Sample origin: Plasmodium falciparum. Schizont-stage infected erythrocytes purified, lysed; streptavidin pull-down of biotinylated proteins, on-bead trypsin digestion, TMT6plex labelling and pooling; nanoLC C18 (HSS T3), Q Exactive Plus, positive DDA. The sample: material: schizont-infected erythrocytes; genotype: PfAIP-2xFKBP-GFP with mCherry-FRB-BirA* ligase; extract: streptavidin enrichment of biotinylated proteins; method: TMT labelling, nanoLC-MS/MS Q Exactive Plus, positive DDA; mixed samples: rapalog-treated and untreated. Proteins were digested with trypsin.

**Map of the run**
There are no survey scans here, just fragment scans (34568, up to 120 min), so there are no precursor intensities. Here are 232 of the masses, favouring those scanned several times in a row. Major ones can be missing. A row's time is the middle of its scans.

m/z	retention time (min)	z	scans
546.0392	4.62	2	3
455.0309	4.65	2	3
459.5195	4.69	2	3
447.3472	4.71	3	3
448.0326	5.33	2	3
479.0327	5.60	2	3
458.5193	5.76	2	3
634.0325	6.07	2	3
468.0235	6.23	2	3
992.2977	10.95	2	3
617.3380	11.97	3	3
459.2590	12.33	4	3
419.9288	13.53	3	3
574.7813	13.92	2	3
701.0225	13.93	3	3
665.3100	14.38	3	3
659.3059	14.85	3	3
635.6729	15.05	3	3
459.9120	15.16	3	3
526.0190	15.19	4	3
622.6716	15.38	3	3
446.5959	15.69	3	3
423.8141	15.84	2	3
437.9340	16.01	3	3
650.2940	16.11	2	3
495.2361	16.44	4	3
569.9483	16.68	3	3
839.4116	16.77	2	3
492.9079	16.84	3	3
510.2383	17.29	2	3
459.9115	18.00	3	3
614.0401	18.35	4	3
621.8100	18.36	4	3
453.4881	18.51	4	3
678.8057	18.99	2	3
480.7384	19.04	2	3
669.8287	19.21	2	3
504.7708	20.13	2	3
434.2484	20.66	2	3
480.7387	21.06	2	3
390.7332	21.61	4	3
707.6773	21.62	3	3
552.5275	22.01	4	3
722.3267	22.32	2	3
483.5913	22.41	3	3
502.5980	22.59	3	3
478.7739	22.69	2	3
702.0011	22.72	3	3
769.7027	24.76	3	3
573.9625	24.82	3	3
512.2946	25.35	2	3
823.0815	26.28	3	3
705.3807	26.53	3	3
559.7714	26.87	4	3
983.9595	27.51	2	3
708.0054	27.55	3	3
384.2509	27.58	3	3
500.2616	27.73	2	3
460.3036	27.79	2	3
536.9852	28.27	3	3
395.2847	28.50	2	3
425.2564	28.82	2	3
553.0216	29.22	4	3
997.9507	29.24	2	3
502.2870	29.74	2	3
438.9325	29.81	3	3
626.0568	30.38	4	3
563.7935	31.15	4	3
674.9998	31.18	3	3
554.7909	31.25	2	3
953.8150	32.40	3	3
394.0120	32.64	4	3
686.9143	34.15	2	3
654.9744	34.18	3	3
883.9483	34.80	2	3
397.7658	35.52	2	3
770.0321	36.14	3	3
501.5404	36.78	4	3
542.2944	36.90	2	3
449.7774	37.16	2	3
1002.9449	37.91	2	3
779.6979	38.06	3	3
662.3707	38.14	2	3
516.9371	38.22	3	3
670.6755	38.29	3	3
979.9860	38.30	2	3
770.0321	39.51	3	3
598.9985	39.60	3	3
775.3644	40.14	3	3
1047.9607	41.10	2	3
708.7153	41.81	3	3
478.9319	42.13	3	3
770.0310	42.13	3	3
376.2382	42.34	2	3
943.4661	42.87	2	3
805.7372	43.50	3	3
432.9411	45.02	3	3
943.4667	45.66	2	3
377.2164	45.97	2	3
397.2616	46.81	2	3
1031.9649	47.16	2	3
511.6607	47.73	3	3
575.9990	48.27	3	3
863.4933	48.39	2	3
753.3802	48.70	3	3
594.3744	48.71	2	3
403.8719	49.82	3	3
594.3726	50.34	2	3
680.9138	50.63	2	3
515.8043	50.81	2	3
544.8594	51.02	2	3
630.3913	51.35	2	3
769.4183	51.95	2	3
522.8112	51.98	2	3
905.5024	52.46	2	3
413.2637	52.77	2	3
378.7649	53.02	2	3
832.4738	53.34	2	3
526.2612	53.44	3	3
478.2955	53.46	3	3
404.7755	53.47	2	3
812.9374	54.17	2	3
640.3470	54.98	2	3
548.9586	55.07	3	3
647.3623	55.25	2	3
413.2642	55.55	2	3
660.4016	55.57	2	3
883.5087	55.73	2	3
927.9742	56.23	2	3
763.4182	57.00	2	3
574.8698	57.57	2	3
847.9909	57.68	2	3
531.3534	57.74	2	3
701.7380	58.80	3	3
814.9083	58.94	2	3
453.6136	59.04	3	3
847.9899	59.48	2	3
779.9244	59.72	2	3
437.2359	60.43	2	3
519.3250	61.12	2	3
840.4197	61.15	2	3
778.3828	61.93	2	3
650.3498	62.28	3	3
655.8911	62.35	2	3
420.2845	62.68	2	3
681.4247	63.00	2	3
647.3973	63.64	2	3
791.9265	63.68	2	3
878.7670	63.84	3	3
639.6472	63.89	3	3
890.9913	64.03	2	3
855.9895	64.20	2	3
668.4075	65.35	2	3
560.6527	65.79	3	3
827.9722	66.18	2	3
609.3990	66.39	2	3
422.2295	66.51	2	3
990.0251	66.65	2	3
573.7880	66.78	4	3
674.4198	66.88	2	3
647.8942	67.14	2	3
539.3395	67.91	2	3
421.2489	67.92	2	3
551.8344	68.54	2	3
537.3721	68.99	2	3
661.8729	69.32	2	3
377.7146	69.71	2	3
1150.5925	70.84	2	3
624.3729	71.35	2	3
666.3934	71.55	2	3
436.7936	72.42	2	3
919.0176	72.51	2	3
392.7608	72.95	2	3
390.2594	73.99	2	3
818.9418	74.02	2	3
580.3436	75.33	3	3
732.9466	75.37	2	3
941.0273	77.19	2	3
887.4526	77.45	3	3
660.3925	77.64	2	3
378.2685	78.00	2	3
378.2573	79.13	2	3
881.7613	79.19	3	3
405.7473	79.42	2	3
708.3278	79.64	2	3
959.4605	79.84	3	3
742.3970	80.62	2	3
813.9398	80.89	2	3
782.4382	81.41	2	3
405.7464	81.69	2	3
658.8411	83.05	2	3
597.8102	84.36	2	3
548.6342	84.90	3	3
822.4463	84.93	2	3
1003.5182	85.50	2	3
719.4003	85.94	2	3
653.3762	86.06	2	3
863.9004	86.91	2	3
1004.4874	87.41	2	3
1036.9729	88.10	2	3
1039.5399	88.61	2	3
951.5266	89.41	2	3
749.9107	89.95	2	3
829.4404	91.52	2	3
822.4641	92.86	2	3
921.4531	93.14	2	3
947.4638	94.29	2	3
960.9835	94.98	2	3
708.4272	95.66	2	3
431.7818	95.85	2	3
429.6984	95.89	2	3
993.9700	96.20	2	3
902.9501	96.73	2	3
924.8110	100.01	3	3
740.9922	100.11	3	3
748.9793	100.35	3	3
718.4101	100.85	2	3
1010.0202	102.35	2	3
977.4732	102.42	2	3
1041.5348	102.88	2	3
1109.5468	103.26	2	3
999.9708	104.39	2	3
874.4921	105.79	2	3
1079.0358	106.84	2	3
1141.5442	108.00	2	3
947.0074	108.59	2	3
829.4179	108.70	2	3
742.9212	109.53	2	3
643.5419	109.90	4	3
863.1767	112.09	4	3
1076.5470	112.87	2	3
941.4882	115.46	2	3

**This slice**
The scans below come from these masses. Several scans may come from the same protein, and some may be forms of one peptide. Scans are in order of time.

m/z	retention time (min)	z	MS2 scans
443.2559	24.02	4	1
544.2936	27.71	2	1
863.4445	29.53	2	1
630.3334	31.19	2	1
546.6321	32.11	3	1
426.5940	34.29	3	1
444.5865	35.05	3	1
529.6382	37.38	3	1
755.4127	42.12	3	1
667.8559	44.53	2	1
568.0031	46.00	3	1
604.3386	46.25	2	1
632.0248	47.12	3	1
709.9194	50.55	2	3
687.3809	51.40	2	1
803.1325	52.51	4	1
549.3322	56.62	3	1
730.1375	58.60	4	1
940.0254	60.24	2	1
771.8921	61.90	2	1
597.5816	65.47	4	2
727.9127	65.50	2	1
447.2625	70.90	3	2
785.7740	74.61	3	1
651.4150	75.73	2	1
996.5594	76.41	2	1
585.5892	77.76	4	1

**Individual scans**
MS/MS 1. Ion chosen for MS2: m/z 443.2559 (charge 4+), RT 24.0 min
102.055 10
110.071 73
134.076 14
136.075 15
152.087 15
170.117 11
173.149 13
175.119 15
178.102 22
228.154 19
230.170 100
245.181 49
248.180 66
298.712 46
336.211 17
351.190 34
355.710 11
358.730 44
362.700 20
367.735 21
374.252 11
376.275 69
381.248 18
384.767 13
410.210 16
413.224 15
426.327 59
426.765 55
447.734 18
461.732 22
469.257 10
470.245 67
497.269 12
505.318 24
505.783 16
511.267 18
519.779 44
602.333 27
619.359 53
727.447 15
What it could be:
1. TNHK[+229.1629]DNVINEK[+229.1629]: 99%
Protein: Uncharacterized protein (PF3D7_0108300, Q8I259)
Identified fragments:
102.055 10 immonium E
110.071 73 immonium H
134.076 14 none
136.075 15 none
152.087 15 none
170.117 11 none
173.149 13 none
175.119 15 none
178.102 22 none
228.154 19 none
230.170 100 whole tag
245.181 49 none
248.180 66 none
298.712 46 none
336.211 17 none
351.190 34 none
355.710 11 b(4)++
358.730 44 none
362.700 20 none
367.735 21 none
374.252 11 none
376.275 69 y(1)
381.248 18 none
384.767 13 none
410.210 16 none
413.224 15 b(5)++
426.327 59 none
426.765 55 none
447.734 18 none
461.732 22 b(6)-NH3++
469.257 10 none
470.245 67 b(6)++
497.269 12 none
505.318 24 y(2)
505.783 16 none
511.267 18 b(7)-NH3++
519.779 44 b(7)++
602.333 27 y(3)-NH3
619.359 53 y(3)
727.447 15 none

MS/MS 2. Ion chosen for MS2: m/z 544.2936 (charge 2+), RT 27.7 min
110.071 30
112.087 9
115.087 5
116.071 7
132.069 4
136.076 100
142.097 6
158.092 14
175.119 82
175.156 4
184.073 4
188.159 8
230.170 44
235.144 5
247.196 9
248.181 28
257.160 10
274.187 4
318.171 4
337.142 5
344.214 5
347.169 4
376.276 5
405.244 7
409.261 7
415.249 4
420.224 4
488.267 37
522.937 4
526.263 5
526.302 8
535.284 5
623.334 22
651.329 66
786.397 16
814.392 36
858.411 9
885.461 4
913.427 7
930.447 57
What it could be:
1. [+229.1629]-GSNYYVR: 95%
Protein: 26S protease regulatory subunit 6B, putative (PF3D7_0413600, Q8I1V1)
Identified fragments:
110.071 30 none
112.087 9 immonium R-NH3
115.087 5 none
116.071 7 none
132.069 4 none
136.076 100 immonium Y
142.097 6 none
158.092 14 y(1)-NH3
175.119 82 y(1)
175.156 4 none
184.073 4 none
188.159 8 none
230.170 44 whole tag
235.144 5 none
247.196 9 none
248.181 28 none
257.160 10 y(2)-NH3
274.187 4 y(2)
318.171 4 none
337.142 5 none
344.214 5 none
347.169 4 none
376.276 5 none
405.244 7 none
409.261 7 none
415.249 4 none
420.224 4 y(3)-NH3
488.267 37 b(3)
522.937 4 none
526.263 5 none
526.302 8 none
535.284 5 parent-H2O++
623.334 22 a(4)
651.329 66 b(4)
786.397 16 a(5)
814.392 36 b(5)
858.411 9 none
885.461 4 none
913.427 7 none
930.447 57 none

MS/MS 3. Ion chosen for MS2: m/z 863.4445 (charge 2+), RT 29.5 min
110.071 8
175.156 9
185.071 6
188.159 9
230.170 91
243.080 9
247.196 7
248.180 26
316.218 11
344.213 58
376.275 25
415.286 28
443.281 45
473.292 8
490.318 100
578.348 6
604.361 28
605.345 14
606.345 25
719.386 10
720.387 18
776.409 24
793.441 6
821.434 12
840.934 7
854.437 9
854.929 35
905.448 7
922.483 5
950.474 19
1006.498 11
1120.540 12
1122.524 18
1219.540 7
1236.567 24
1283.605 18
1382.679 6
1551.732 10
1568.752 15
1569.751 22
What it could be:
1. [+229.1629]-NVYNTEGNN[+0.9840]NK[+229.1629]: 55%
2. [+229.1629]-NVYNTEGN[+0.9840]NNK[+229.1629]: 40%
The peaks do not settle the modification site.
Protein: Uncharacterized protein (PF3D7_0108300, Q8I259)
Identified fragments for the first candidate:
110.071 8 none
175.156 9 none
185.071 6 none
188.159 9 none
230.170 91 whole tag
243.080 9 none
247.196 7 none
248.180 26 none
316.218 11 a(1)
344.213 58 b(1)
376.275 25 y(1)
415.286 28 a(2)
443.281 45 b(2)
473.292 8 y(2)-NH3
490.318 100 y(2)
578.348 6 a(3)
604.361 28 none
605.345 14 y(3)
606.345 25 b(3)
719.386 10 y(4)
720.387 18 b(4)
776.409 24 y(5)
793.441 6 a(5)
821.434 12 b(5)
840.934 7 none
854.437 9 parent-H2O++
854.929 35 parent-NH3++
905.448 7 y(6)
922.483 5 a(6)
950.474 19 b(6)
1006.498 11 y(7)
1120.540 12 y(8)
1122.524 18 none
1219.540 7 b(9)-NH3
1236.567 24 b(9)
1283.605 18 y(9)
1382.679 6 y(10)
1551.732 10 none
1568.752 15 none
1569.751 22 none

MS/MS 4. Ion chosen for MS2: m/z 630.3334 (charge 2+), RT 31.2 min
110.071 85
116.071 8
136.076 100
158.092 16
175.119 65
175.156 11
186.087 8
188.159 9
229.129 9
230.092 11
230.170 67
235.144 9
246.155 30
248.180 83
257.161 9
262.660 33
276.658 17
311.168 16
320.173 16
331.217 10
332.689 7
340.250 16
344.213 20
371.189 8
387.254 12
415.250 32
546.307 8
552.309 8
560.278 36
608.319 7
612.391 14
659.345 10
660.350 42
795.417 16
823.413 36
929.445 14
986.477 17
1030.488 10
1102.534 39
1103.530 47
Compared with scan 2, this peptide measures about 172.08 Da heavier. The peaks in common include that scan's y(1). Shifted by that mass: that scan's b(3) to 660.350 (b(5) here), b(4) to 823.413 (b(6) here), b(5) to 986.477 (b(7) here).
What it could be:
1. [+229.1629]-TAGSNYYVR: 99%
Protein: 26S protease regulatory subunit 6B, putative (PF3D7_0413600, Q8I1V1)
Identified fragments:
110.071 85 none
116.071 8 none
136.076 100 immonium Y
158.092 16 y(1)-NH3
175.119 65 y(1)
175.156 11 none
186.087 8 none
188.159 9 none
229.129 9 none
230.092 11 none
230.170 67 whole tag
235.144 9 none
246.155 30 none
248.180 83 none
257.161 9 y(2)-NH3
262.660 33 none
276.658 17 none
311.168 16 none
320.173 16 none
331.217 10 b(1)
332.689 7 none
340.250 16 none
344.213 20 none
371.189 8 none
387.254 12 none
415.250 32 none
546.307 8 b(4)
552.309 8 none
560.278 36 none
608.319 7 none
612.391 14 none
659.345 10 none
660.350 42 b(5)
795.417 16 a(6)
823.413 36 b(6)
929.445 14 y(8)
986.477 17 b(7)
1030.488 10 none
1102.534 39 none
1103.530 47 none

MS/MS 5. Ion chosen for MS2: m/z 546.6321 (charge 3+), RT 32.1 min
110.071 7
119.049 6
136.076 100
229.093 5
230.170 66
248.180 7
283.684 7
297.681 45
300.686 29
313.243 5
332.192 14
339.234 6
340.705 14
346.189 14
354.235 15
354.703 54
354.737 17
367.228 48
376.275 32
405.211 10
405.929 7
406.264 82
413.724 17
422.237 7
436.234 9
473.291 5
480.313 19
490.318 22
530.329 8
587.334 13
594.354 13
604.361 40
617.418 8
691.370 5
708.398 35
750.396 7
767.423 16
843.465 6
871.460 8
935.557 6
What it could be:
1. [+229.1629]-HINNYYNNK[+229.1629]: 99%
Protein: Rhoptry protein (PF3D7_1229300, Q8I5C6)
Identified fragments:
110.071 7 immonium H
119.049 6 none
136.076 100 immonium Y
229.093 5 internal NN
230.170 66 whole tag
248.180 7 none
283.684 7 none
297.681 45 b(3)++
300.686 29 none
313.243 5 none
332.192 14 none
339.234 6 a(1)
340.705 14 none
346.189 14 b(4)-NH3++
354.235 15 none
354.703 54 b(4)++
354.737 17 none
367.228 48 b(1)
376.275 32 y(1)
405.211 10 none
405.929 7 none
406.264 82 none
413.724 17 none
422.237 7 none
436.234 9 b(5)++
473.291 5 y(2)-NH3
480.313 19 b(2)
490.318 22 y(2)
530.329 8 none
587.334 13 y(3)-NH3
594.354 13 b(3)
604.361 40 y(3)
617.418 8 none
691.370 5 b(4)-NH3
708.398 35 b(4)
750.396 7 y(4)-NH3
767.423 16 y(4)
843.465 6 a(5)
871.460 8 b(5)
935.557 6 none

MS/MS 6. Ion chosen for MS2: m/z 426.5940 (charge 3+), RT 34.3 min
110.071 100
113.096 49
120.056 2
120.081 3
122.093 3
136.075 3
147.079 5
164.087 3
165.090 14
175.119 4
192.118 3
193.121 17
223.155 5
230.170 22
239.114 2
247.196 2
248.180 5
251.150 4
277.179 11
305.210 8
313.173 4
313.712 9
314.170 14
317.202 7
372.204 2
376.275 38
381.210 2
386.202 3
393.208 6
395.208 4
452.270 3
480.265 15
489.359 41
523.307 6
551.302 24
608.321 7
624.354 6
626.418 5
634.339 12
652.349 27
What it could be:
1. [+229.1629]-SYATHLK[+229.1629]: 99%
Protein: 40S ribosomal protein S19 (PF3D7_0422400, Q8IFP2)
Identified fragments:
110.071 100 immonium H
113.096 49 none
120.056 2 none
120.081 3 none
122.093 3 none
136.075 3 immonium Y
147.079 5 none
164.087 3 none
165.090 14 none
175.119 4 none
192.118 3 none
193.121 17 none
223.155 5 internal HL-CO
230.170 22 whole tag
239.114 2 internal TH
247.196 2 none
248.180 5 none
251.150 4 internal HL
277.179 11 none
305.210 8 none
313.173 4 none
313.712 9 y(3)++
314.170 14 none
317.202 7 b(1)
372.204 2 none
376.275 38 y(1)
381.210 2 none
386.202 3 b(5)-H2O++
393.208 6 none
395.208 4 b(5)++
452.270 3 a(2)
480.265 15 b(2)
489.359 41 y(2)
523.307 6 a(3)
551.302 24 b(3)
608.321 7 none
624.354 6 a(4)
626.418 5 y(3)
634.339 12 b(4)-H2O
652.349 27 b(4)

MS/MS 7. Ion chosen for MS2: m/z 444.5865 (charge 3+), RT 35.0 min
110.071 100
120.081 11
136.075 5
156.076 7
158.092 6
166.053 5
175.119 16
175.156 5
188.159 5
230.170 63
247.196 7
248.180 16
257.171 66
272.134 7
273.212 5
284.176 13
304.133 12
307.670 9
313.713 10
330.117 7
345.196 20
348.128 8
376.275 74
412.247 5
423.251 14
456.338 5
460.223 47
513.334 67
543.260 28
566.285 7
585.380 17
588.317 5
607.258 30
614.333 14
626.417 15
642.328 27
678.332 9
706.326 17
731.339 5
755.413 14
What it could be:
1. [+229.1629]-N[+0.9840]DM[+15.9949]VLHK[+229.1629]: 99%
Protein: 60S ribosomal protein L6, putative (PF3D7_1338200, A0A5K1K8V8)
Identified fragments:
110.071 100 immonium H
120.081 11 none
136.075 5 none
156.076 7 none
158.092 6 none
166.053 5 none
175.119 16 none
175.156 5 none
188.159 5 none
230.170 63 whole tag
247.196 7 none
248.180 16 none
257.171 66 y(2)++
272.134 7 none
273.212 5 none
284.176 13 none
304.133 12 none
307.670 9 none
313.713 10 y(3)++
330.117 7 none
345.196 20 b(1)
348.128 8 none
376.275 74 y(1)
412.247 5 none
423.251 14 parent-CH4SO+++
456.338 5 none
460.223 47 b(2)
513.334 67 y(2)
543.260 28 b(3)-CH4SO
566.285 7 none
585.380 17 none
588.317 5 none
607.258 30 b(3)
614.333 14 none
626.417 15 y(3)
642.328 27 b(4)-CH4SO
678.332 9 a(4)
706.326 17 b(4)
731.339 5 none
755.413 14 b(5)-CH4SO

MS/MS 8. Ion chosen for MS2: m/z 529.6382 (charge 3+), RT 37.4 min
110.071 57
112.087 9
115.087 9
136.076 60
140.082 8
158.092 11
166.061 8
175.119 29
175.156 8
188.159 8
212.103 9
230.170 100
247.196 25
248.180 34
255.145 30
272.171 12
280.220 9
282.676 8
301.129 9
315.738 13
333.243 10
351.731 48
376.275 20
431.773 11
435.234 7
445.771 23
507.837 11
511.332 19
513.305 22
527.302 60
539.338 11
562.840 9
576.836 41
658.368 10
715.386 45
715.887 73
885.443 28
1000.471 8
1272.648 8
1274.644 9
What it could be:
1. [+229.1629]-K[+229.1629]DSTYVYPR: 99%
Protein: Uncharacterized protein (PF3D7_0108300, Q8I259)
Identified fragments:
110.071 57 none
112.087 9 immonium R-NH3
115.087 9 none
136.076 60 immonium Y
140.082 8 none
158.092 11 y(1)-NH3
166.061 8 none
175.119 29 y(1)
175.156 8 none
188.159 8 none
212.103 9 none
230.170 100 whole tag
247.196 25 none
248.180 34 none
255.145 30 y(2)-NH3
272.171 12 y(2)
280.220 9 none
282.676 8 none
301.129 9 none
315.738 13 none
333.243 10 none
351.731 48 b(2)++
376.275 20 none
431.773 11 none
435.234 7 y(3)
445.771 23 b(4)++
507.837 11 none
511.332 19 none
513.305 22 none
527.302 60 b(5)++
539.338 11 none
562.840 9 none
576.836 41 b(6)++
658.368 10 b(7)++
715.386 45 none
715.887 73 none
885.443 28 y(7)
1000.471 8 y(8)
1272.648 8 none
1274.644 9 none

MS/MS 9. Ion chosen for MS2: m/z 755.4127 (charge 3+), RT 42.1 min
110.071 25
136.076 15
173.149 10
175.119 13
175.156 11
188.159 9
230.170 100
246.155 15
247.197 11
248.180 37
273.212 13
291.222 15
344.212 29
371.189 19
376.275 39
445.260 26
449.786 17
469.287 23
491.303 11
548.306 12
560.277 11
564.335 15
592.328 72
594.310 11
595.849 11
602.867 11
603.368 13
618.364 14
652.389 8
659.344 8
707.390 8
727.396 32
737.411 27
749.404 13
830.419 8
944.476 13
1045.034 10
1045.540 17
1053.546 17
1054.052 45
What it could be:
1. [+229.1629]-NINNEEDEK[+229.1629]NIDK[+229.1629] with an M+2 precursor: 25%
2. [+229.1629]-NINN[+0.9840]EEDEK[+229.1629]NIDK[+229.1629] with an M+1 precursor: 15%
3. [+229.1629]-NIN[+0.9840]NEEDEK[+229.1629]NIDK[+229.1629] with an M+1 precursor: 10%
4. something else: 50%
Deamidation and a 13C precursor both add about 1 Da.
Protein: Uncharacterized protein (PF3D7_0108300, Q8I259), if the peptide is right
Identified fragments for the first candidate:
110.071 25 none
136.076 15 none
173.149 10 none
175.119 13 none
175.156 11 none
188.159 9 none
230.170 100 whole tag
246.155 15 y(2)++
247.197 11 none
248.180 37 none
273.212 13 none
291.222 15 none
344.212 29 b(1)
371.189 19 none
376.275 39 y(1)
445.260 26 none
449.786 17 none
469.287 23 none
491.303 11 y(2)
548.306 12 none
560.277 11 none
564.335 15 none
592.328 72 none
594.310 11 none
595.849 11 none
602.867 11 y(6)++
603.368 13 y(6)++ isotope
618.364 14 none
652.389 8 none
659.344 8 none
707.390 8 none
727.396 32 none
737.411 27 none
749.404 13 none
830.419 8 none
944.476 13 none
1045.034 10 none
1045.540 17 none
1053.546 17 none
1054.052 45 none

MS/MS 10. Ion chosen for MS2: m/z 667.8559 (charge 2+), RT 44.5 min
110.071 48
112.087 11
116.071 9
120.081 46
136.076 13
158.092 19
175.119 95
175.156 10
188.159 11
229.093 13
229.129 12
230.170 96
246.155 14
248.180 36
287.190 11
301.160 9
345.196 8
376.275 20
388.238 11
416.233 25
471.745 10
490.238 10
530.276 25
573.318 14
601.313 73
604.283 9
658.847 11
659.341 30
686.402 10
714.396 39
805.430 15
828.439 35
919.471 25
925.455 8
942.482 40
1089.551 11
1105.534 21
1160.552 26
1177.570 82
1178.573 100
What it could be:
1. [+229.1629]-GENAINNFAR: 99%
Protein: 40S ribosomal protein S19 (PF3D7_0422400, Q8IFP2)
Identified fragments:
110.071 48 none
112.087 11 immonium R-NH3
116.071 9 none
120.081 46 immonium F
136.076 13 none
158.092 19 y(1)-NH3
175.119 95 y(1)
175.156 10 none
188.159 11 none
229.093 13 internal NN
229.129 12 y(2)-NH3
230.170 96 whole tag
246.155 14 y(2)
248.180 36 none
287.190 11 b(1)
301.160 9 none
345.196 8 none
376.275 20 none
388.238 11 a(2)
416.233 25 b(2)
471.745 10 none
490.238 10 y(4)-NH3
530.276 25 b(3)
573.318 14 a(4)
601.313 73 b(4)
604.283 9 y(5)-NH3
658.847 11 parent-H2O++
659.341 30 parent-NH3++
686.402 10 a(5)
714.396 39 b(5)
805.430 15 y(7)
828.439 35 b(6)
919.471 25 y(8)
925.455 8 b(7)-NH3
942.482 40 b(7)
1089.551 11 b(8)
1105.534 21 none
1160.552 26 none
1177.570 82 none
1178.573 100 none

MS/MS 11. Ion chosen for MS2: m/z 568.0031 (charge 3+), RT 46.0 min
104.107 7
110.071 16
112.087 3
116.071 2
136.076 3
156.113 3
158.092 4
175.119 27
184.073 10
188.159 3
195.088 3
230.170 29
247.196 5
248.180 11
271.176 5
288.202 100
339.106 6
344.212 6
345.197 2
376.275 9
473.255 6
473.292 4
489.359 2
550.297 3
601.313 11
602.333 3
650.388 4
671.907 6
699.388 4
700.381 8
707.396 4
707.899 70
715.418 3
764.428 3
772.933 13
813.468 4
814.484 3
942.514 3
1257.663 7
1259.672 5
What it could be:
1. [+229.1629]-NEQVIEK[+229.1629]DIR: 99%
Protein: Rhoptry protein (PF3D7_1229300, Q8I5C6)
Identified fragments:
104.107 7 none
110.071 16 none
112.087 3 immonium R-NH3
116.071 2 none
136.076 3 none
156.113 3 none
158.092 4 y(1)-NH3
175.119 27 y(1)
184.073 10 none
188.159 3 none
195.088 3 none
230.170 29 whole tag
247.196 5 none
248.180 11 none
271.176 5 y(2)-NH3
288.202 100 y(2)
339.106 6 none
344.212 6 b(1)
345.197 2 none
376.275 9 none
473.255 6 b(2)
473.292 4 internal K[+229.1629]D
489.359 2 none
550.297 3 none
601.313 11 b(3)
602.333 3 internal EK[+229.1629]D
650.388 4 b(7)++
671.907 6 none
699.388 4 b(8)-NH3++
700.381 8 b(4)
707.396 4 none
707.899 70 b(8)++
715.418 3 internal IEK[+229.1629]D
764.428 3 none
772.933 13 none
813.468 4 b(5)
814.484 3 none
942.514 3 b(6)
1257.663 7 none
1259.672 5 none

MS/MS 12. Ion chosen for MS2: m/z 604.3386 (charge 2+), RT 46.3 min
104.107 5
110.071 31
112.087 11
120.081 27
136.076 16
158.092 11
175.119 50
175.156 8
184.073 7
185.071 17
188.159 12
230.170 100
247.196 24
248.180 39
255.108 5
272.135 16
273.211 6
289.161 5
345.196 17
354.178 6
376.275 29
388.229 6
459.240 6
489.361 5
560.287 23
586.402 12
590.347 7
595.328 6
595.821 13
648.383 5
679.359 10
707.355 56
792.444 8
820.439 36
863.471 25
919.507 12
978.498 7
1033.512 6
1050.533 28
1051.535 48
What it could be:
1. [+229.1629]-DNTFIVNR: 98%
Protein: Uncharacterized protein (PF3D7_1364400, A0A5K1K8L4)
Identified fragments:
104.107 5 none
110.071 31 none
112.087 11 immonium R-NH3
120.081 27 immonium F
136.076 16 none
158.092 11 y(1)-NH3
175.119 50 y(1)
175.156 8 none
184.073 7 none
185.071 17 none
188.159 12 none
230.170 100 whole tag
247.196 24 none
248.180 39 none
255.108 5 none
272.135 16 y(2)-NH3
273.211 6 none
289.161 5 y(2)
345.196 17 b(1)
354.178 6 none
376.275 29 none
388.229 6 y(3)
459.240 6 b(2)
489.361 5 none
560.287 23 b(3)
586.402 12 none
590.347 7 none
595.328 6 parent-H2O++
595.821 13 parent-NH3++
648.383 5 y(5)
679.359 10 a(4)
707.355 56 b(4)
792.444 8 a(5)
820.439 36 b(5)
863.471 25 y(7)
919.507 12 b(6)
978.498 7 none
1033.512 6 none
1050.533 28 none
1051.535 48 none

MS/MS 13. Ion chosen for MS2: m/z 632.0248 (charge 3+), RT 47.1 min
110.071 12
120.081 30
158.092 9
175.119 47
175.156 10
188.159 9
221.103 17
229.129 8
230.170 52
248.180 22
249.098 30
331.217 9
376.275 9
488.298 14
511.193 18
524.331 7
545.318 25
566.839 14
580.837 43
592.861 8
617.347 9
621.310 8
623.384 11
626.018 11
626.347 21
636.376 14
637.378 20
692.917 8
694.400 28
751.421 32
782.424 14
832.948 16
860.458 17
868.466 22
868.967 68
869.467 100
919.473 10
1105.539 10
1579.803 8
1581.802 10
What it could be:
1. [+229.1629]-TTK[+229.1629]GENAINNFAR: 99%
Protein: 40S ribosomal protein S19 (PF3D7_0422400, Q8IFP2)
Identified fragments:
110.071 12 none
120.081 30 immonium F
158.092 9 y(1)-NH3
175.119 47 y(1)
175.156 10 none
188.159 9 none
221.103 17 none
229.129 8 y(2)-NH3
230.170 52 whole tag
248.180 22 none
249.098 30 none
331.217 9 b(1)
376.275 9 none
488.298 14 b(5)++
511.193 18 none
524.331 7 none
545.318 25 b(6)++
566.839 14 none
580.837 43 b(7)++
592.861 8 none
617.347 9 none
621.310 8 y(5)
623.384 11 none
626.018 11 parent-H2O+++
626.347 21 parent-NH3+++
636.376 14 none
637.378 20 b(8)++
692.917 8 none
694.400 28 b(9)++
751.421 32 b(10)++
782.424 14 y(12)++
832.948 16 none
860.458 17 none
868.466 22 none
868.967 68 none
869.467 100 none
919.473 10 y(8)
1105.539 10 y(10)
1579.803 8 none
1581.802 10 none

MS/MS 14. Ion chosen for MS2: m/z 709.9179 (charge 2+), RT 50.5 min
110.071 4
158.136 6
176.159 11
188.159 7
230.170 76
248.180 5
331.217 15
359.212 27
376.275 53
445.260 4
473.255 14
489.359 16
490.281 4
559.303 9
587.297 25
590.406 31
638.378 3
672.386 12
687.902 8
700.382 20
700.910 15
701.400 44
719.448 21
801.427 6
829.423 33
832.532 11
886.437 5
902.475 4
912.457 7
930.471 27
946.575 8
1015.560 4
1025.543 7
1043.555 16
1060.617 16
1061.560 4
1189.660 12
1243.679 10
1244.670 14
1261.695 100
What it could be:
1. [+229.1629]-ENNLETIK[+229.1629]: 99%
Protein: Rhoptry neck protein 4 (PF3D7_1116000, Q8IIK5)
Identified fragments:
110.071 4 none
158.136 6 none
176.159 11 none
188.159 7 none
230.170 76 whole tag
248.180 5 none
331.217 15 a(1)
359.212 27 b(1)
376.275 53 y(1)
445.260 4 a(2)
473.255 14 b(2)
489.359 16 y(2)
490.281 4 none
559.303 9 a(3)
587.297 25 b(3)
590.406 31 y(3)
638.378 3 none
672.386 12 a(4)
687.902 8 none
700.382 20 b(4)
700.910 15 parent-H2O++
701.400 44 parent-NH3++
719.448 21 y(4)
801.427 6 a(5)
829.423 33 b(5)
832.532 11 y(5)
886.437 5 none
902.475 4 a(6)
912.457 7 b(6)-H2O
930.471 27 b(6)
946.575 8 y(6)
1015.560 4 a(7)
1025.543 7 b(7)-H2O
1043.555 16 b(7)
1060.617 16 y(7)
1061.560 4 none
1189.660 12 none
1243.679 10 none
1244.670 14 none
1261.695 100 none

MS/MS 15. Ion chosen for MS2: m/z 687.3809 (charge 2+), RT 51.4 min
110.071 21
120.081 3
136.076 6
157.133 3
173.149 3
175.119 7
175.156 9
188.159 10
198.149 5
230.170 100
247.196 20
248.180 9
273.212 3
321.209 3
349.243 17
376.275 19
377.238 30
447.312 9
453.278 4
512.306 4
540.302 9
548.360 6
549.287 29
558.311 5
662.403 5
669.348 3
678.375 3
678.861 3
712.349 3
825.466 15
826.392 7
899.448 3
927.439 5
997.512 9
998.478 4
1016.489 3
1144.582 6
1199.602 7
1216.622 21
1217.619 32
What it could be:
1. [+229.1629]-FGDYNTAK[+229.1629]: 99%
Protein: Swt1-like HEPN domain-containing protein (PF3D7_1364000, A0A5K1K9G3)
Identified fragments:
110.071 21 none
120.081 3 immonium F
136.076 6 immonium Y
157.133 3 none
173.149 3 none
175.119 7 none
175.156 9 none
188.159 10 none
198.149 5 none
230.170 100 whole tag
247.196 20 none
248.180 9 none
273.212 3 none
321.209 3 none
349.243 17 a(1)
376.275 19 y(1)
377.238 30 b(1)
447.312 9 y(2)
453.278 4 none
512.306 4 none
540.302 9 none
548.360 6 y(3)
549.287 29 b(3)
558.311 5 none
662.403 5 y(4)
669.348 3 none
678.375 3 parent-H2O++
678.861 3 parent-NH3++
712.349 3 b(4)
825.466 15 y(5)
826.392 7 b(5)
899.448 3 a(6)
927.439 5 b(6)
997.512 9 y(7)
998.478 4 b(7)
1016.489 3 none
1144.582 6 none
1199.602 7 none
1216.622 21 none
1217.619 32 none

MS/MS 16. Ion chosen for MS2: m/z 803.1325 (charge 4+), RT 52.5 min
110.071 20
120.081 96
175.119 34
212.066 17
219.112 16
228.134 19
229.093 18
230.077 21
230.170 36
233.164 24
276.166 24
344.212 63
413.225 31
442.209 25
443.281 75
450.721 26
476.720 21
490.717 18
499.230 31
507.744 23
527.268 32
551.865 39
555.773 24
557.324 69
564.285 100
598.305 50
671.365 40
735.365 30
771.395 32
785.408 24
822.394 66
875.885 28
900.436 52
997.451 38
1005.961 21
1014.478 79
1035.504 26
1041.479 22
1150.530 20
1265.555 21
What it could be:
1. [+229.1629]-NVNNNDNLAFLN[+0.9840]NQQDDNVSHANHTR with an M+1 precursor: 35%
2. [+229.1629]-NVNNNDNLAFLNN[+0.9840]QQDDNVSHANHTR with an M+1 precursor: 35%
3. [+229.1629]-NVNNNDNLAFLNNQQ[+0.9840]DDNVSHANHTR with an M+1 precursor: 10%
4. [+229.1629]-NVNNNDNLAFLNNQ[+0.9840]QDDNVSHANHTR with an M+1 precursor: 10%
Protein: Uncharacterized protein (PF3D7_0108300, Q8I259)
Identified fragments for the first candidate:
110.071 20 immonium H
120.081 96 immonium F
175.119 34 y(1)
212.066 17 none
219.112 16 internal AF
228.134 19 internal NL
229.093 18 internal NN
230.077 21 internal ND
230.170 36 whole tag
233.164 24 none
276.166 24 y(2)
344.212 63 b(1)
413.225 31 y(3)
442.209 25 none
443.281 75 b(2)
450.721 26 none
476.720 21 none
490.717 18 none
499.230 31 none
507.744 23 none
527.268 32 y(4)
551.865 39 none
555.773 24 none
557.324 69 b(3)
564.285 100 none
598.305 50 y(5)
671.365 40 b(4)
735.365 30 y(6)
771.395 32 none
785.408 24 b(5)
822.394 66 y(7)
875.885 28 none
900.436 52 b(6)
997.451 38 b(7)-NH3
1005.961 21 y(17)++
1014.478 79 b(7)
1035.504 26 y(9)
1041.479 22 y(18)++
1150.530 20 y(10)
1265.555 21 y(11)

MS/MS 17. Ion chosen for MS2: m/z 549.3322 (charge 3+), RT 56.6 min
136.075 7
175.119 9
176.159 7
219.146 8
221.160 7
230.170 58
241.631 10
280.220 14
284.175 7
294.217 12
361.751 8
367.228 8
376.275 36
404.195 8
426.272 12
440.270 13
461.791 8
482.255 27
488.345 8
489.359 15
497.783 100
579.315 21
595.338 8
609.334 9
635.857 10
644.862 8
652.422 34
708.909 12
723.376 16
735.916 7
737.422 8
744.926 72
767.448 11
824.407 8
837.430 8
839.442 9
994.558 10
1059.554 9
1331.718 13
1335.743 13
What it could be:
1. [+229.1629]-K[+229.1629]YEDYIK[+229.1629]: 98%
Protein: Rhoptry protein (PF3D7_1229300, Q8I5C6)
Identified fragments:
136.075 7 immonium Y
175.119 9 none
176.159 7 none
219.146 8 none
221.160 7 none
230.170 58 whole tag
241.631 10 none
280.220 14 none
284.175 7 none
294.217 12 b(1)++
361.751 8 none
367.228 8 none
376.275 36 y(1)
404.195 8 none
426.272 12 none
440.270 13 b(3)++
461.791 8 none
482.255 27 none
488.345 8 none
489.359 15 y(2)
497.783 100 b(4)++
579.315 21 b(5)++
595.338 8 none
609.334 9 none
635.857 10 b(6)++
644.862 8 none
652.422 34 y(3)
708.909 12 none
723.376 16 none
735.916 7 none
737.422 8 none
744.926 72 none
767.448 11 y(4)
824.407 8 none
837.430 8 none
839.442 9 none
994.558 10 b(4)
1059.554 9 y(6)
1331.718 13 none
1335.743 13 none

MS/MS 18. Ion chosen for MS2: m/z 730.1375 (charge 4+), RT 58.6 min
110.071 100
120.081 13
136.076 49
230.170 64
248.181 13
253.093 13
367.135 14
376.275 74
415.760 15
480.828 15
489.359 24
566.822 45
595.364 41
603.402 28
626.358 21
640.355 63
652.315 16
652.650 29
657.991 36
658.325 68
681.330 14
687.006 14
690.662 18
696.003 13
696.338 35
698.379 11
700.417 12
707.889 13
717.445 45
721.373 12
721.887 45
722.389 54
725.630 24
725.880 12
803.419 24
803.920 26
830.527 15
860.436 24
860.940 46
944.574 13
What it could be:
1. [+229.1629]-K[+229.1629]NESTNFYYNHDNINNIK[+229.1629] with an M+2 precursor: 70%
2. [+229.1629]-K[+229.1629]NESTNFYYN[+0.9840]HDNINNIK[+229.1629] with an M+1 precursor: 25%
Deamidation and a 13C precursor both add about 1 Da.
Protein: Major facilitator superfamily domain-containing protein, putative (PF3D7_0916000, Q8I2Z2)
Identified fragments for the first candidate:
110.071 100 immonium H
120.081 13 immonium F
136.076 49 immonium Y
230.170 64 whole tag
248.181 13 none
253.093 13 internal HD
367.135 14 internal NHD
376.275 74 y(1)
415.760 15 b(3)++
480.828 15 none
489.359 24 y(2)
566.822 45 b(6)++
595.364 41 none
603.402 28 y(3)
626.358 21 none
640.355 63 b(7)++
652.315 16 none
652.650 29 none
657.991 36 b(12)+++
658.325 68 b(12)+++ isotope
681.330 14 none
687.006 14 none
690.662 18 none
696.003 13 b(13)+++
696.338 35 b(13)+++ isotope
698.379 11 none
700.417 12 y(4)-NH3
707.889 13 none
717.445 45 y(4)
721.373 12 none
721.887 45 b(8)++
722.389 54 b(8)++ isotope
725.630 24 none
725.880 12 none
803.419 24 b(9)++
803.920 26 b(9)++ isotope
830.527 15 none
860.436 24 b(10)++
860.940 46 b(10)++ isotope
944.574 13 y(6)

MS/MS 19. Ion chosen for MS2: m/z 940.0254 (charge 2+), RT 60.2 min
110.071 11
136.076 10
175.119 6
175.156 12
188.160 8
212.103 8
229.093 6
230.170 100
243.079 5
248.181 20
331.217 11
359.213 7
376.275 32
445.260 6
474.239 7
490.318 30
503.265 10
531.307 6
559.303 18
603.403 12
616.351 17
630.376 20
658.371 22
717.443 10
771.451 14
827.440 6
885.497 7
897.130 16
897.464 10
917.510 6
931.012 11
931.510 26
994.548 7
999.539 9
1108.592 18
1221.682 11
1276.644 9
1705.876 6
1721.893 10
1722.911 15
What it could be:
1. [+229.1629]-TNNVINNYNINK[+229.1629]: 99%
Protein: Swt1-like HEPN domain-containing protein (PF3D7_1364000, A0A5K1K9G3)
Identified fragments:
110.071 11 none
136.076 10 immonium Y
175.119 6 none
175.156 12 none
188.160 8 none
212.103 8 none
229.093 6 internal NN
230.170 100 whole tag
243.079 5 none
248.181 20 none
331.217 11 b(1)
359.213 7 none
376.275 32 y(1)
445.260 6 b(2)
474.239 7 none
490.318 30 y(2)
503.265 10 none
531.307 6 a(3)
559.303 18 b(3)
603.403 12 y(3)
616.351 17 none
630.376 20 a(4)
658.371 22 b(4)
717.443 10 y(4)
771.451 14 b(5)
827.440 6 none
885.497 7 b(6)
897.130 16 none
897.464 10 none
917.510 6 none
931.012 11 parent-H2O++
931.510 26 parent-NH3++
994.548 7 y(6)
999.539 9 b(7)
1108.592 18 y(7)
1221.682 11 y(8)
1276.644 9 b(9)
1705.876 6 none
1721.893 10 none
1722.911 15 none

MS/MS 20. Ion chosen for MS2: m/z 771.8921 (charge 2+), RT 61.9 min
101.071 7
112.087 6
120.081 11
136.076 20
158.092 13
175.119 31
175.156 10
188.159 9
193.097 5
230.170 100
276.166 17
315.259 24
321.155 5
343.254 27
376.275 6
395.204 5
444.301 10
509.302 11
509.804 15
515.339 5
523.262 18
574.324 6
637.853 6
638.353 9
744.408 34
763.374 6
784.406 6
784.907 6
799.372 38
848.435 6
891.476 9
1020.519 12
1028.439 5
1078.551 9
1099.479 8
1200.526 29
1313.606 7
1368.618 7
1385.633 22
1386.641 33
What it could be:
1. [+229.1629]-ITANDFEQGYR: 99%
Protein: 26S protease regulatory subunit 6B, putative (PF3D7_0413600, Q8I1V1)
Identified fragments:
101.071 7 immonium Q
112.087 6 immonium R-NH3
120.081 11 immonium F
136.076 20 immonium Y
158.092 13 y(1)-NH3
175.119 31 y(1)
175.156 10 none
188.159 9 none
193.097 5 none
230.170 100 whole tag
276.166 17 none
315.259 24 a(1)
321.155 5 y(2)-NH3
343.254 27 b(1)
376.275 6 none
395.204 5 y(3)
444.301 10 b(2)
509.302 11 none
509.804 15 none
515.339 5 b(3)
523.262 18 y(4)
574.324 6 none
637.853 6 none
638.353 9 none
744.408 34 b(5)
763.374 6 parent-NH3++
784.406 6 none
784.907 6 none
799.372 38 y(6)
848.435 6 none
891.476 9 b(6)
1020.519 12 b(7)
1028.439 5 y(8)
1078.551 9 none
1099.479 8 y(9)
1200.526 29 y(10)
1313.606 7 none
1368.618 7 none
1385.633 22 none
1386.641 33 none

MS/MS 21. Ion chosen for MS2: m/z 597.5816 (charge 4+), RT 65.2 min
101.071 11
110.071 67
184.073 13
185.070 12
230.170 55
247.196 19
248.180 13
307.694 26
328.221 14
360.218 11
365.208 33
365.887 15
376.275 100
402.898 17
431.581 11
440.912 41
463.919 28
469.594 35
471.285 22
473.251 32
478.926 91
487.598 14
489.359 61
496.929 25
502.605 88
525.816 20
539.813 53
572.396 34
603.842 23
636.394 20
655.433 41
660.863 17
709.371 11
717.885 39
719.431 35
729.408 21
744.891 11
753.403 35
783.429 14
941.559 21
What it could be:
1. [+229.1629]-RLDDIVHQNNAVM[+15.9949]M[+15.9949]LK[+229.1629]: 99%
Protein: Replication factor C subunit 2 (rfc2, Q9GR07)
Identified fragments:
101.071 11 immonium Q
110.071 67 immonium H
184.073 13 none
185.070 12 none
230.170 55 whole tag
247.196 19 none
248.180 13 none
307.694 26 b(3)++
328.221 14 none
360.218 11 none
365.208 33 b(4)++
365.887 15 none
376.275 100 y(1)
402.898 17 b(8)+++
431.581 11 none
440.912 41 b(9)+++
463.919 28 none
469.594 35 none
471.285 22 b(6)++
473.251 32 none
478.926 91 b(10)+++
487.598 14 none
489.359 61 y(2)
496.929 25 none
502.605 88 b(11)+++
525.816 20 none
539.813 53 b(7)++
572.396 34 y(3)-CH4SO
603.842 23 b(8)++
636.394 20 y(3)
655.433 41 none
660.863 17 b(9)++
709.371 11 b(10)-NH3++
717.885 39 b(10)++
719.431 35 y(4)-CH4SO
729.408 21 b(4)
744.891 11 b(11)-NH3++
753.403 35 b(11)++
783.429 14 y(4)
941.559 21 b(6)

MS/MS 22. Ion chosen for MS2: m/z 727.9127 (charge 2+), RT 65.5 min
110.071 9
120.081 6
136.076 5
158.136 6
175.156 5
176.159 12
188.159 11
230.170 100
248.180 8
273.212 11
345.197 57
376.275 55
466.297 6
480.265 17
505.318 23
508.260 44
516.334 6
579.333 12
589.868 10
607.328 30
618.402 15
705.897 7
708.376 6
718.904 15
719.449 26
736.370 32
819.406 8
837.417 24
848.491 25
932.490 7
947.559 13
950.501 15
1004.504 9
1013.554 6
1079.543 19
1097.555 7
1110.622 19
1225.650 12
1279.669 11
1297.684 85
What it could be:
1. [+229.1629]-DYVETLEK[+229.1629]: 99%
Protein: Rhoptry neck protein 4 (PF3D7_1116000, Q8IIK5)
Identified fragments:
110.071 9 none
120.081 6 none
136.076 5 immonium Y
158.136 6 none
175.156 5 none
176.159 12 none
188.159 11 none
230.170 100 whole tag
248.180 8 none
273.212 11 none
345.197 57 b(1)
376.275 55 y(1)
466.297 6 none
480.265 17 a(2)
505.318 23 y(2)
508.260 44 b(2)
516.334 6 none
579.333 12 a(3)
589.868 10 none
607.328 30 b(3)
618.402 15 y(3)
705.897 7 none
708.376 6 a(4)
718.904 15 parent-H2O++
719.449 26 y(4)
736.370 32 b(4)
819.406 8 b(5)-H2O
837.417 24 b(5)
848.491 25 y(5)
932.490 7 b(6)-H2O
947.559 13 y(6)
950.501 15 b(6)
1004.504 9 none
1013.554 6 none
1079.543 19 b(7)
1097.555 7 none
1110.622 19 y(7)
1225.650 12 none
1279.669 11 none
1297.684 85 none

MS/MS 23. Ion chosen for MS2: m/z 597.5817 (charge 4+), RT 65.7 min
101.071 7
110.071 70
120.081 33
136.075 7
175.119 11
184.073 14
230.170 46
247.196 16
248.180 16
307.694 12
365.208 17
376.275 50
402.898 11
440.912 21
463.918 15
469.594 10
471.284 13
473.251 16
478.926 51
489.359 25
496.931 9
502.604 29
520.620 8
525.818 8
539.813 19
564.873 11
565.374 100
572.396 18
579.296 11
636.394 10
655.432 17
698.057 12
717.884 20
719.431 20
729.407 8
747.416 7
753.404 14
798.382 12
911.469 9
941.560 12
Same precursor as scan 21. Recurring here: scan 21's b(9)+++, b(10)++, b(10)+++, b(11)++, b(11)+++, y(1), y(2) and y(3).
What it could be:
1. [+229.1629]-RLDDIVHQNNAVM[+15.9949]M[+15.9949]LK[+229.1629]: 99%
Protein: Replication factor C subunit 2 (rfc2, Q9GR07)
Identified fragments:
101.071 7 immonium Q
110.071 70 immonium H
120.081 33 none
136.075 7 none
175.119 11 none
184.073 14 none
230.170 46 whole tag
247.196 16 none
248.180 16 none
307.694 12 b(3)++
365.208 17 b(4)++
376.275 50 y(1)
402.898 11 b(8)+++
440.912 21 b(9)+++
463.918 15 none
469.594 10 none
471.284 13 b(6)++
473.251 16 none
478.926 51 b(10)+++
489.359 25 y(2)
496.931 9 none
502.604 29 b(11)+++
520.620 8 none
525.818 8 none
539.813 19 b(7)++
564.873 11 none
565.374 100 none
572.396 18 y(3)-CH4SO
579.296 11 none
636.394 10 y(3)
655.432 17 none
698.057 12 none
717.884 20 b(10)++
719.431 20 y(4)-CH4SO
729.407 8 b(4)
747.416 7 none
753.404 14 b(11)++
798.382 12 none
911.469 9 none
941.560 12 b(6)

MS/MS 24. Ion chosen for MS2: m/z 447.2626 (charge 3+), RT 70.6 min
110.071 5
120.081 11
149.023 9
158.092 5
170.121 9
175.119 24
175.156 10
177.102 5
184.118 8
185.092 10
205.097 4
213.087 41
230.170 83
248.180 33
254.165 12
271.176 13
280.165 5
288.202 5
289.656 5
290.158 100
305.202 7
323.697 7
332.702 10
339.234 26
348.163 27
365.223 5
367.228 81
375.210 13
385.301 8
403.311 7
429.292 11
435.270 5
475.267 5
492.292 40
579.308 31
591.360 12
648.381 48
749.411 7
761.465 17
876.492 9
What it could be:
1. [+229.1629]-HPDIGVGFLR: 99%
Protein: 40S ribosomal protein S19 (PF3D7_0422400, Q8IFP2)
Identified fragments:
110.071 5 immonium H
120.081 11 immonium F
149.023 9 none
158.092 5 y(1)-NH3
170.121 9 none
175.119 24 y(1)
175.156 10 none
177.102 5 internal GF-CO
184.118 8 b(1)++
185.092 10 internal PD-CO
205.097 4 internal GF
213.087 41 internal PD
230.170 83 whole tag
248.180 33 none
254.165 12 none
271.176 13 y(2)-NH3
280.165 5 none
288.202 5 y(2)
289.656 5 none
290.158 100 b(3)++
305.202 7 none
323.697 7 none
332.702 10 none
339.234 26 a(1)
348.163 27 none
365.223 5 none
367.228 81 b(1)
375.210 13 b(5)++
385.301 8 none
403.311 7 none
429.292 11 none
435.270 5 y(3)
475.267 5 y(4)-NH3
492.292 40 y(4)
579.308 31 b(3)
591.360 12 y(5)
648.381 48 y(6)
749.411 7 b(5)
761.465 17 y(7)
876.492 9 y(8)

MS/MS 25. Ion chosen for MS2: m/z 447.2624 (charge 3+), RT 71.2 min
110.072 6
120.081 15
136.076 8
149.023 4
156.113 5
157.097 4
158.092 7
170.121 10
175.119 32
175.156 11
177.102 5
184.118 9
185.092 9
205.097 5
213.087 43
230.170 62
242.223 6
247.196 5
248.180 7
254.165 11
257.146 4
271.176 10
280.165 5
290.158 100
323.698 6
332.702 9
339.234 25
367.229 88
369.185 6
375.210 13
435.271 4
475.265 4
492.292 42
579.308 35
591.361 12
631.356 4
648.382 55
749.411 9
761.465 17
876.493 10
The same precursor as scan 24. Recurring here: that scan's b(5)++, y(1), y(3), y(4), y(5), y(6), y(7) and y(8).
What it could be:
1. [+229.1629]-HPDIGVGFLR: 99%
Protein: 40S ribosomal protein S19 (PF3D7_0422400, Q8IFP2)
Identified fragments:
110.072 6 immonium H
120.081 15 immonium F
136.076 8 none
149.023 4 none
156.113 5 none
157.097 4 internal GV
158.092 7 y(1)-NH3
170.121 10 none
175.119 32 y(1)
175.156 11 none
177.102 5 internal GF-CO
184.118 9 b(1)++
185.092 9 internal PD-CO
205.097 5 internal GF
213.087 43 internal PD
230.170 62 whole tag
242.223 6 none
247.196 5 none
248.180 7 none
254.165 11 none
257.146 4 none
271.176 10 y(2)-NH3
280.165 5 none
290.158 100 b(3)++
323.698 6 none
332.702 9 none
339.234 25 a(1)
367.229 88 b(1)
369.185 6 none
375.210 13 b(5)++
435.271 4 y(3)
475.265 4 y(4)-NH3
492.292 42 y(4)
579.308 35 b(3)
591.361 12 y(5)
631.356 4 y(6)-NH3
648.382 55 y(6)
749.411 9 b(5)
761.465 17 y(7)
876.493 10 y(8)

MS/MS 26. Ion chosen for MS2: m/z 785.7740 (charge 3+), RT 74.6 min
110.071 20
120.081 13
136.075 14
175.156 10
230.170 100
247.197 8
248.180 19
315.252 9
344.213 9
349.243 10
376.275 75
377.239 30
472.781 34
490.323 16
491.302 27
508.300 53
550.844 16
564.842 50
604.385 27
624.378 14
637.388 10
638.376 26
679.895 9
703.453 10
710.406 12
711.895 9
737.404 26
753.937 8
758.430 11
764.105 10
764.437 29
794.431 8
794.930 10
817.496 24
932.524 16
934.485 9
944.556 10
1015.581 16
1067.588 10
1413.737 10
What it could be:
1. [+229.1629]-NK[+229.1629]NEALFM[+15.9949]N[+0.9840]NVIDK[+229.1629] with an M+1 precursor: 85%
2. something else: 15%
Protein: 60S ribosomal protein L6, putative (PF3D7_1338200, A0A5K1K8V8)
Identified fragments:
110.071 20 none
120.081 13 immonium F
136.075 14 none
175.156 10 none
230.170 100 whole tag
247.197 8 none
248.180 19 none
315.252 9 none
344.213 9 b(1)
349.243 10 none
376.275 75 y(1)
377.239 30 none
472.781 34 b(4)++
490.323 16 none
491.302 27 y(2)
508.300 53 b(5)++
550.844 16 none
564.842 50 b(6)++
604.385 27 y(3)
624.378 14 none
637.388 10 none
638.376 26 b(7)++
679.895 9 none
703.453 10 y(4)
710.406 12 none
711.895 9 b(8)++
737.404 26 none
753.937 8 none
758.430 11 none
764.105 10 parent-CH4SO+++
764.437 29 parent-CH4SO+++ isotope
794.431 8 none
794.930 10 none
817.496 24 y(5)
932.524 16 y(6)
934.485 9 none
944.556 10 b(4)
1015.581 16 none
1067.588 10 none
1413.737 10 none

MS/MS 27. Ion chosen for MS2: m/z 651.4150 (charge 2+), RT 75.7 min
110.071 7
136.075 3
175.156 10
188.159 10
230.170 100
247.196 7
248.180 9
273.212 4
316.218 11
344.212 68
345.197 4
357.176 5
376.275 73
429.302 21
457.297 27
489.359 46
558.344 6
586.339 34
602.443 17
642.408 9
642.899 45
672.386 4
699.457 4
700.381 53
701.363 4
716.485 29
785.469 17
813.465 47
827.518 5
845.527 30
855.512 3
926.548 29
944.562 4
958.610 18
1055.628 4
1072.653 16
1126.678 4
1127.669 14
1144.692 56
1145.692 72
What it could be:
1. [+229.1629]-NIENIIK[+229.1629]: 30%
2. [+229.1629]-NLENLLK[+229.1629]: 30%
3. [+229.1629]-NIENLLK[+229.1629]: 30%
Leucine and isoleucine cannot be told apart here.
Protein: Uncharacterized protein (PF3D7_1364400, A0A5K1K8L4)
Identified fragments for the first candidate:
110.071 7 none
136.075 3 none
175.156 10 none
188.159 10 none
230.170 100 whole tag
247.196 7 none
248.180 9 none
273.212 4 none
316.218 11 a(1)
344.212 68 b(1)
345.197 4 none
357.176 5 internal IEN
376.275 73 y(1)
429.302 21 a(2)
457.297 27 b(2)
489.359 46 y(2)
558.344 6 a(3)
586.339 34 b(3)
602.443 17 y(3)
642.408 9 parent-H2O++
642.899 45 parent-NH3++
672.386 4 a(4)
699.457 4 y(4)-NH3
700.381 53 b(4)
701.363 4 none
716.485 29 y(4)
785.469 17 a(5)
813.465 47 b(5)
827.518 5 y(5)-H2O
845.527 30 y(5)
855.512 3 none
926.548 29 b(6)
944.562 4 none
958.610 18 y(6)
1055.628 4 none
1072.653 16 none
1126.678 4 none
1127.669 14 none
1144.692 56 none
1145.692 72 none

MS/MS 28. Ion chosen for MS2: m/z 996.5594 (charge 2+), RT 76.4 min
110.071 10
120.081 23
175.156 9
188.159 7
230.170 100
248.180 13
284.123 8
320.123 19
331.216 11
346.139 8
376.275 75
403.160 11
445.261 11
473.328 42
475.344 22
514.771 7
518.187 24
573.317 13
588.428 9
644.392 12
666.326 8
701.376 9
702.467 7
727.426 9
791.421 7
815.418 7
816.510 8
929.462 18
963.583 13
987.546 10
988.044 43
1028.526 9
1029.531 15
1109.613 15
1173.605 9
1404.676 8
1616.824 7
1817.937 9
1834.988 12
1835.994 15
What it could be:
1. [+229.1629]-TNQQNNVFNNIVK[+229.1629] with an M+1 precursor: 90%
Protein: Calcium/calmodulin-dependent protein kinase, putative (PF3D7_0715300, A0A143ZZT8)
Identified fragments:
110.071 10 none
120.081 23 immonium F
175.156 9 none
188.159 7 none
230.170 100 whole tag
248.180 13 none
284.123 8 none
320.123 19 none
331.216 11 b(1)
346.139 8 none
376.275 75 y(1)
403.160 11 none
445.261 11 b(2)
473.328 42 none
475.344 22 y(2)
514.771 7 none
518.187 24 none
573.317 13 b(3)
588.428 9 y(3)
644.392 12 none
666.326 8 none
701.376 9 b(4)
702.467 7 y(4)
727.426 9 none
791.421 7 none
815.418 7 b(5)
816.510 8 y(5)
929.462 18 b(6)
963.583 13 y(6)
987.546 10 parent-NH3++
988.044 43 parent-NH3++ isotope
1028.526 9 b(7)
1029.531 15 b(7) isotope
1109.613 15 none
1173.605 9 none
1404.676 8 none
1616.824 7 none
1817.937 9 none
1834.988 12 none
1835.994 15 none

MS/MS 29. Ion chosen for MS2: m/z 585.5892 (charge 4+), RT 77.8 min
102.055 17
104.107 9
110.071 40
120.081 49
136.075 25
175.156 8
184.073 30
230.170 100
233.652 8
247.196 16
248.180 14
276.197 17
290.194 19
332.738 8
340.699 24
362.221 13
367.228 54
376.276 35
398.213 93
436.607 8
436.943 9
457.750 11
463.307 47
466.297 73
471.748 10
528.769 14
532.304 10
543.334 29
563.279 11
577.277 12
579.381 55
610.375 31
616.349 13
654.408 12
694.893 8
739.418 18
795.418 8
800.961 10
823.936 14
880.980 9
What it could be:
1. [+229.1629]-HVLIEEK[+229.1629]YEEFSK[+229.1629] with an M+1 precursor: 99%
Protein: Signal recognition particle receptor subunit alpha, putative (PF3D7_1366600, Q8ID42)
Identified fragments:
102.055 17 immonium E
104.107 9 none
110.071 40 immonium H
120.081 49 immonium F
136.075 25 immonium Y
175.156 8 none
184.073 30 none
230.170 100 whole tag
233.652 8 b(2)++
247.196 16 none
248.180 14 none
276.197 17 none
290.194 19 b(3)++
332.738 8 none
340.699 24 none
362.221 13 none
367.228 54 b(1)
376.276 35 y(1)
398.213 93 none
436.607 8 b(7)+++
436.943 9 b(7)+++ isotope
457.750 11 none
463.307 47 y(2)
466.297 73 b(2)
471.748 10 none
528.769 14 none
532.304 10 none
543.334 29 none
563.279 11 none
577.277 12 none
579.381 55 b(3)
610.375 31 y(3)
616.349 13 internal EEK[+229.1629]
654.408 12 b(7)++
694.893 8 y(7)++
739.418 18 y(4)
795.418 8 none
800.961 10 none
823.936 14 y(9)++
880.980 9 none

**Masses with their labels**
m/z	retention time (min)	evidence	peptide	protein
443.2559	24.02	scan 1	TNHK[+229.1629]DNVINEK[+229.1629]	Uncharacterized protein (Q8I259)
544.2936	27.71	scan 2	[+229.1629]-GSNYYVR	26S protease regulatory subunit 6B, putative (Q8I1V1)
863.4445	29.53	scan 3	[+229.1629]-NVYNTEGNN[+0.9840]NK[+229.1629] (site uncertain)	Uncharacterized protein (Q8I259)
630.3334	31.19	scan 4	[+229.1629]-TAGSNYYVR	26S protease regulatory subunit 6B, putative (Q8I1V1)
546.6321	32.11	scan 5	[+229.1629]-HINNYYNNK[+229.1629]	Rhoptry protein (Q8I5C6)
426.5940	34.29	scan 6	[+229.1629]-SYATHLK[+229.1629]	40S ribosomal protein S19 (Q8IFP2)
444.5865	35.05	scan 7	[+229.1629]-N[+0.9840]DM[+15.9949]VLHK[+229.1629]	60S ribosomal protein L6, putative (A0A5K1K8V8)
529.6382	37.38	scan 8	[+229.1629]-K[+229.1629]DSTYVYPR	Uncharacterized protein (Q8I259)
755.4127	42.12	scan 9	[+229.1629]-NINNEEDEK[+229.1629]NIDK[+229.1629] with an M+2 precursor (only a guess)	Uncharacterized protein (Q8I259), if the peptide is right
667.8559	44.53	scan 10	[+229.1629]-GENAINNFAR	40S ribosomal protein S19 (Q8IFP2)
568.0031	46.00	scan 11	[+229.1629]-NEQVIEK[+229.1629]DIR	Rhoptry protein (Q8I5C6)
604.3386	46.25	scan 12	[+229.1629]-DNTFIVNR	Uncharacterized protein (A0A5K1K8L4)
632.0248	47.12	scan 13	[+229.1629]-TTK[+229.1629]GENAINNFAR	40S ribosomal protein S19 (Q8IFP2)
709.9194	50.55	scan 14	[+229.1629]-ENNLETIK[+229.1629]	Rhoptry neck protein 4 (Q8IIK5)
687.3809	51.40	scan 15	[+229.1629]-FGDYNTAK[+229.1629]	Swt1-like HEPN domain-containing protein (A0A5K1K9G3)
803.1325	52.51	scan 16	[+229.1629]-NVNNNDNLAFLN[+0.9840]NQQDDNVSHANHTR with an M+1 precursor (uncertain)	Uncharacterized protein (Q8I259)
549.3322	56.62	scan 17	[+229.1629]-K[+229.1629]YEDYIK[+229.1629]	Rhoptry protein (Q8I5C6)
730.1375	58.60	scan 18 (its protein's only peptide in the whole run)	[+229.1629]-K[+229.1629]NESTNFYYNHDNINNIK[+229.1629] with an M+2 precursor (uncertain)	Major facilitator superfamily domain-containing protein, putative (Q8I2Z2) (rests on one peptide)
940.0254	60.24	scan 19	[+229.1629]-TNNVINNYNINK[+229.1629]	Swt1-like HEPN domain-containing protein (A0A5K1K9G3)
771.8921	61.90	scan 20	[+229.1629]-ITANDFEQGYR	26S protease regulatory subunit 6B, putative (Q8I1V1)
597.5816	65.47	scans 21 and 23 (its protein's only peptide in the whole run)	[+229.1629]-RLDDIVHQNNAVM[+15.9949]M[+15.9949]LK[+229.1629]	rfc2 (rests on one peptide)
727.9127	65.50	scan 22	[+229.1629]-DYVETLEK[+229.1629]	Rhoptry neck protein 4 (Q8IIK5)
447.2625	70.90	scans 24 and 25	[+229.1629]-HPDIGVGFLR	40S ribosomal protein S19 (Q8IFP2)
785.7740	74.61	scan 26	[+229.1629]-NK[+229.1629]NEALFM[+15.9949]N[+0.9840]NVIDK[+229.1629] with an M+1 precursor	60S ribosomal protein L6, putative (A0A5K1K8V8)
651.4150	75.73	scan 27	[+229.1629]-NIENIIK[+229.1629] (I or L uncertain)	Uncharacterized protein (A0A5K1K8L4)
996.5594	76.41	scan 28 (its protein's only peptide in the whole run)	[+229.1629]-TNQQNNVFNNIVK[+229.1629] with an M+1 precursor	Calcium/calmodulin-dependent protein kinase, putative (A0A143ZZT8) (rests on one peptide)
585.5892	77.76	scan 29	[+229.1629]-HVLIEEK[+229.1629]YEEFSK[+229.1629] with an M+1 precursor	Signal recognition particle receptor subunit alpha, putative (Q8ID42)

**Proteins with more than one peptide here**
- Scans 1, 3, 8 and 16: 4 peptides of Uncharacterized protein (PF3D7_0108300, Q8I259). These scans cover residues 146-154, 1375-1385, 1400-1425 and 1608-1618 of its 2221 residues. Scan 9 may belong here too.
- Scans 2, 4 and 20: 3 peptides of 26S protease regulatory subunit 6B, putative (PF3D7_0413600, Q8I1V1). These scans cover residues 79-87 and 367-377 of its 392 residues.
- Scans 5, 11 and 17: 3 peptides of Rhoptry protein (PF3D7_1229300, Q8I5C6). These scans cover residues 21-27, 129-138 and 232-240 of its 990 residues.
- Scans 6, 10, 13, 24 and 25: 4 peptides of 40S ribosomal protein S19 (PF3D7_0422400, Q8IFP2). These scans cover residues 40-46, 90-99 and 148-160 of its 170 residues.
- Scans 7 and 26: 2 peptides of 60S ribosomal protein L6, putative (PF3D7_1338200, A0A5K1K8V8). These scans cover residues 152-165 and 212-218 of its 221 residues.
- Scans 12 and 27: 2 peptides of Uncharacterized protein (PF3D7_1364400, A0A5K1K8L4). These scans cover residues 108-115 and 1766-1772 of its 3265 residues.
- Scans 14 and 22: 2 peptides of Rhoptry neck protein 4 (PF3D7_1116000, Q8IIK5). These scans cover residues 151-158 and 981-988 of its 1201 residues.
- Scans 15 and 19: 2 peptides of Swt1-like HEPN domain-containing protein (PF3D7_1364000, A0A5K1K9G3). These scans cover residues 377-388 and 801-808 of its 827 residues.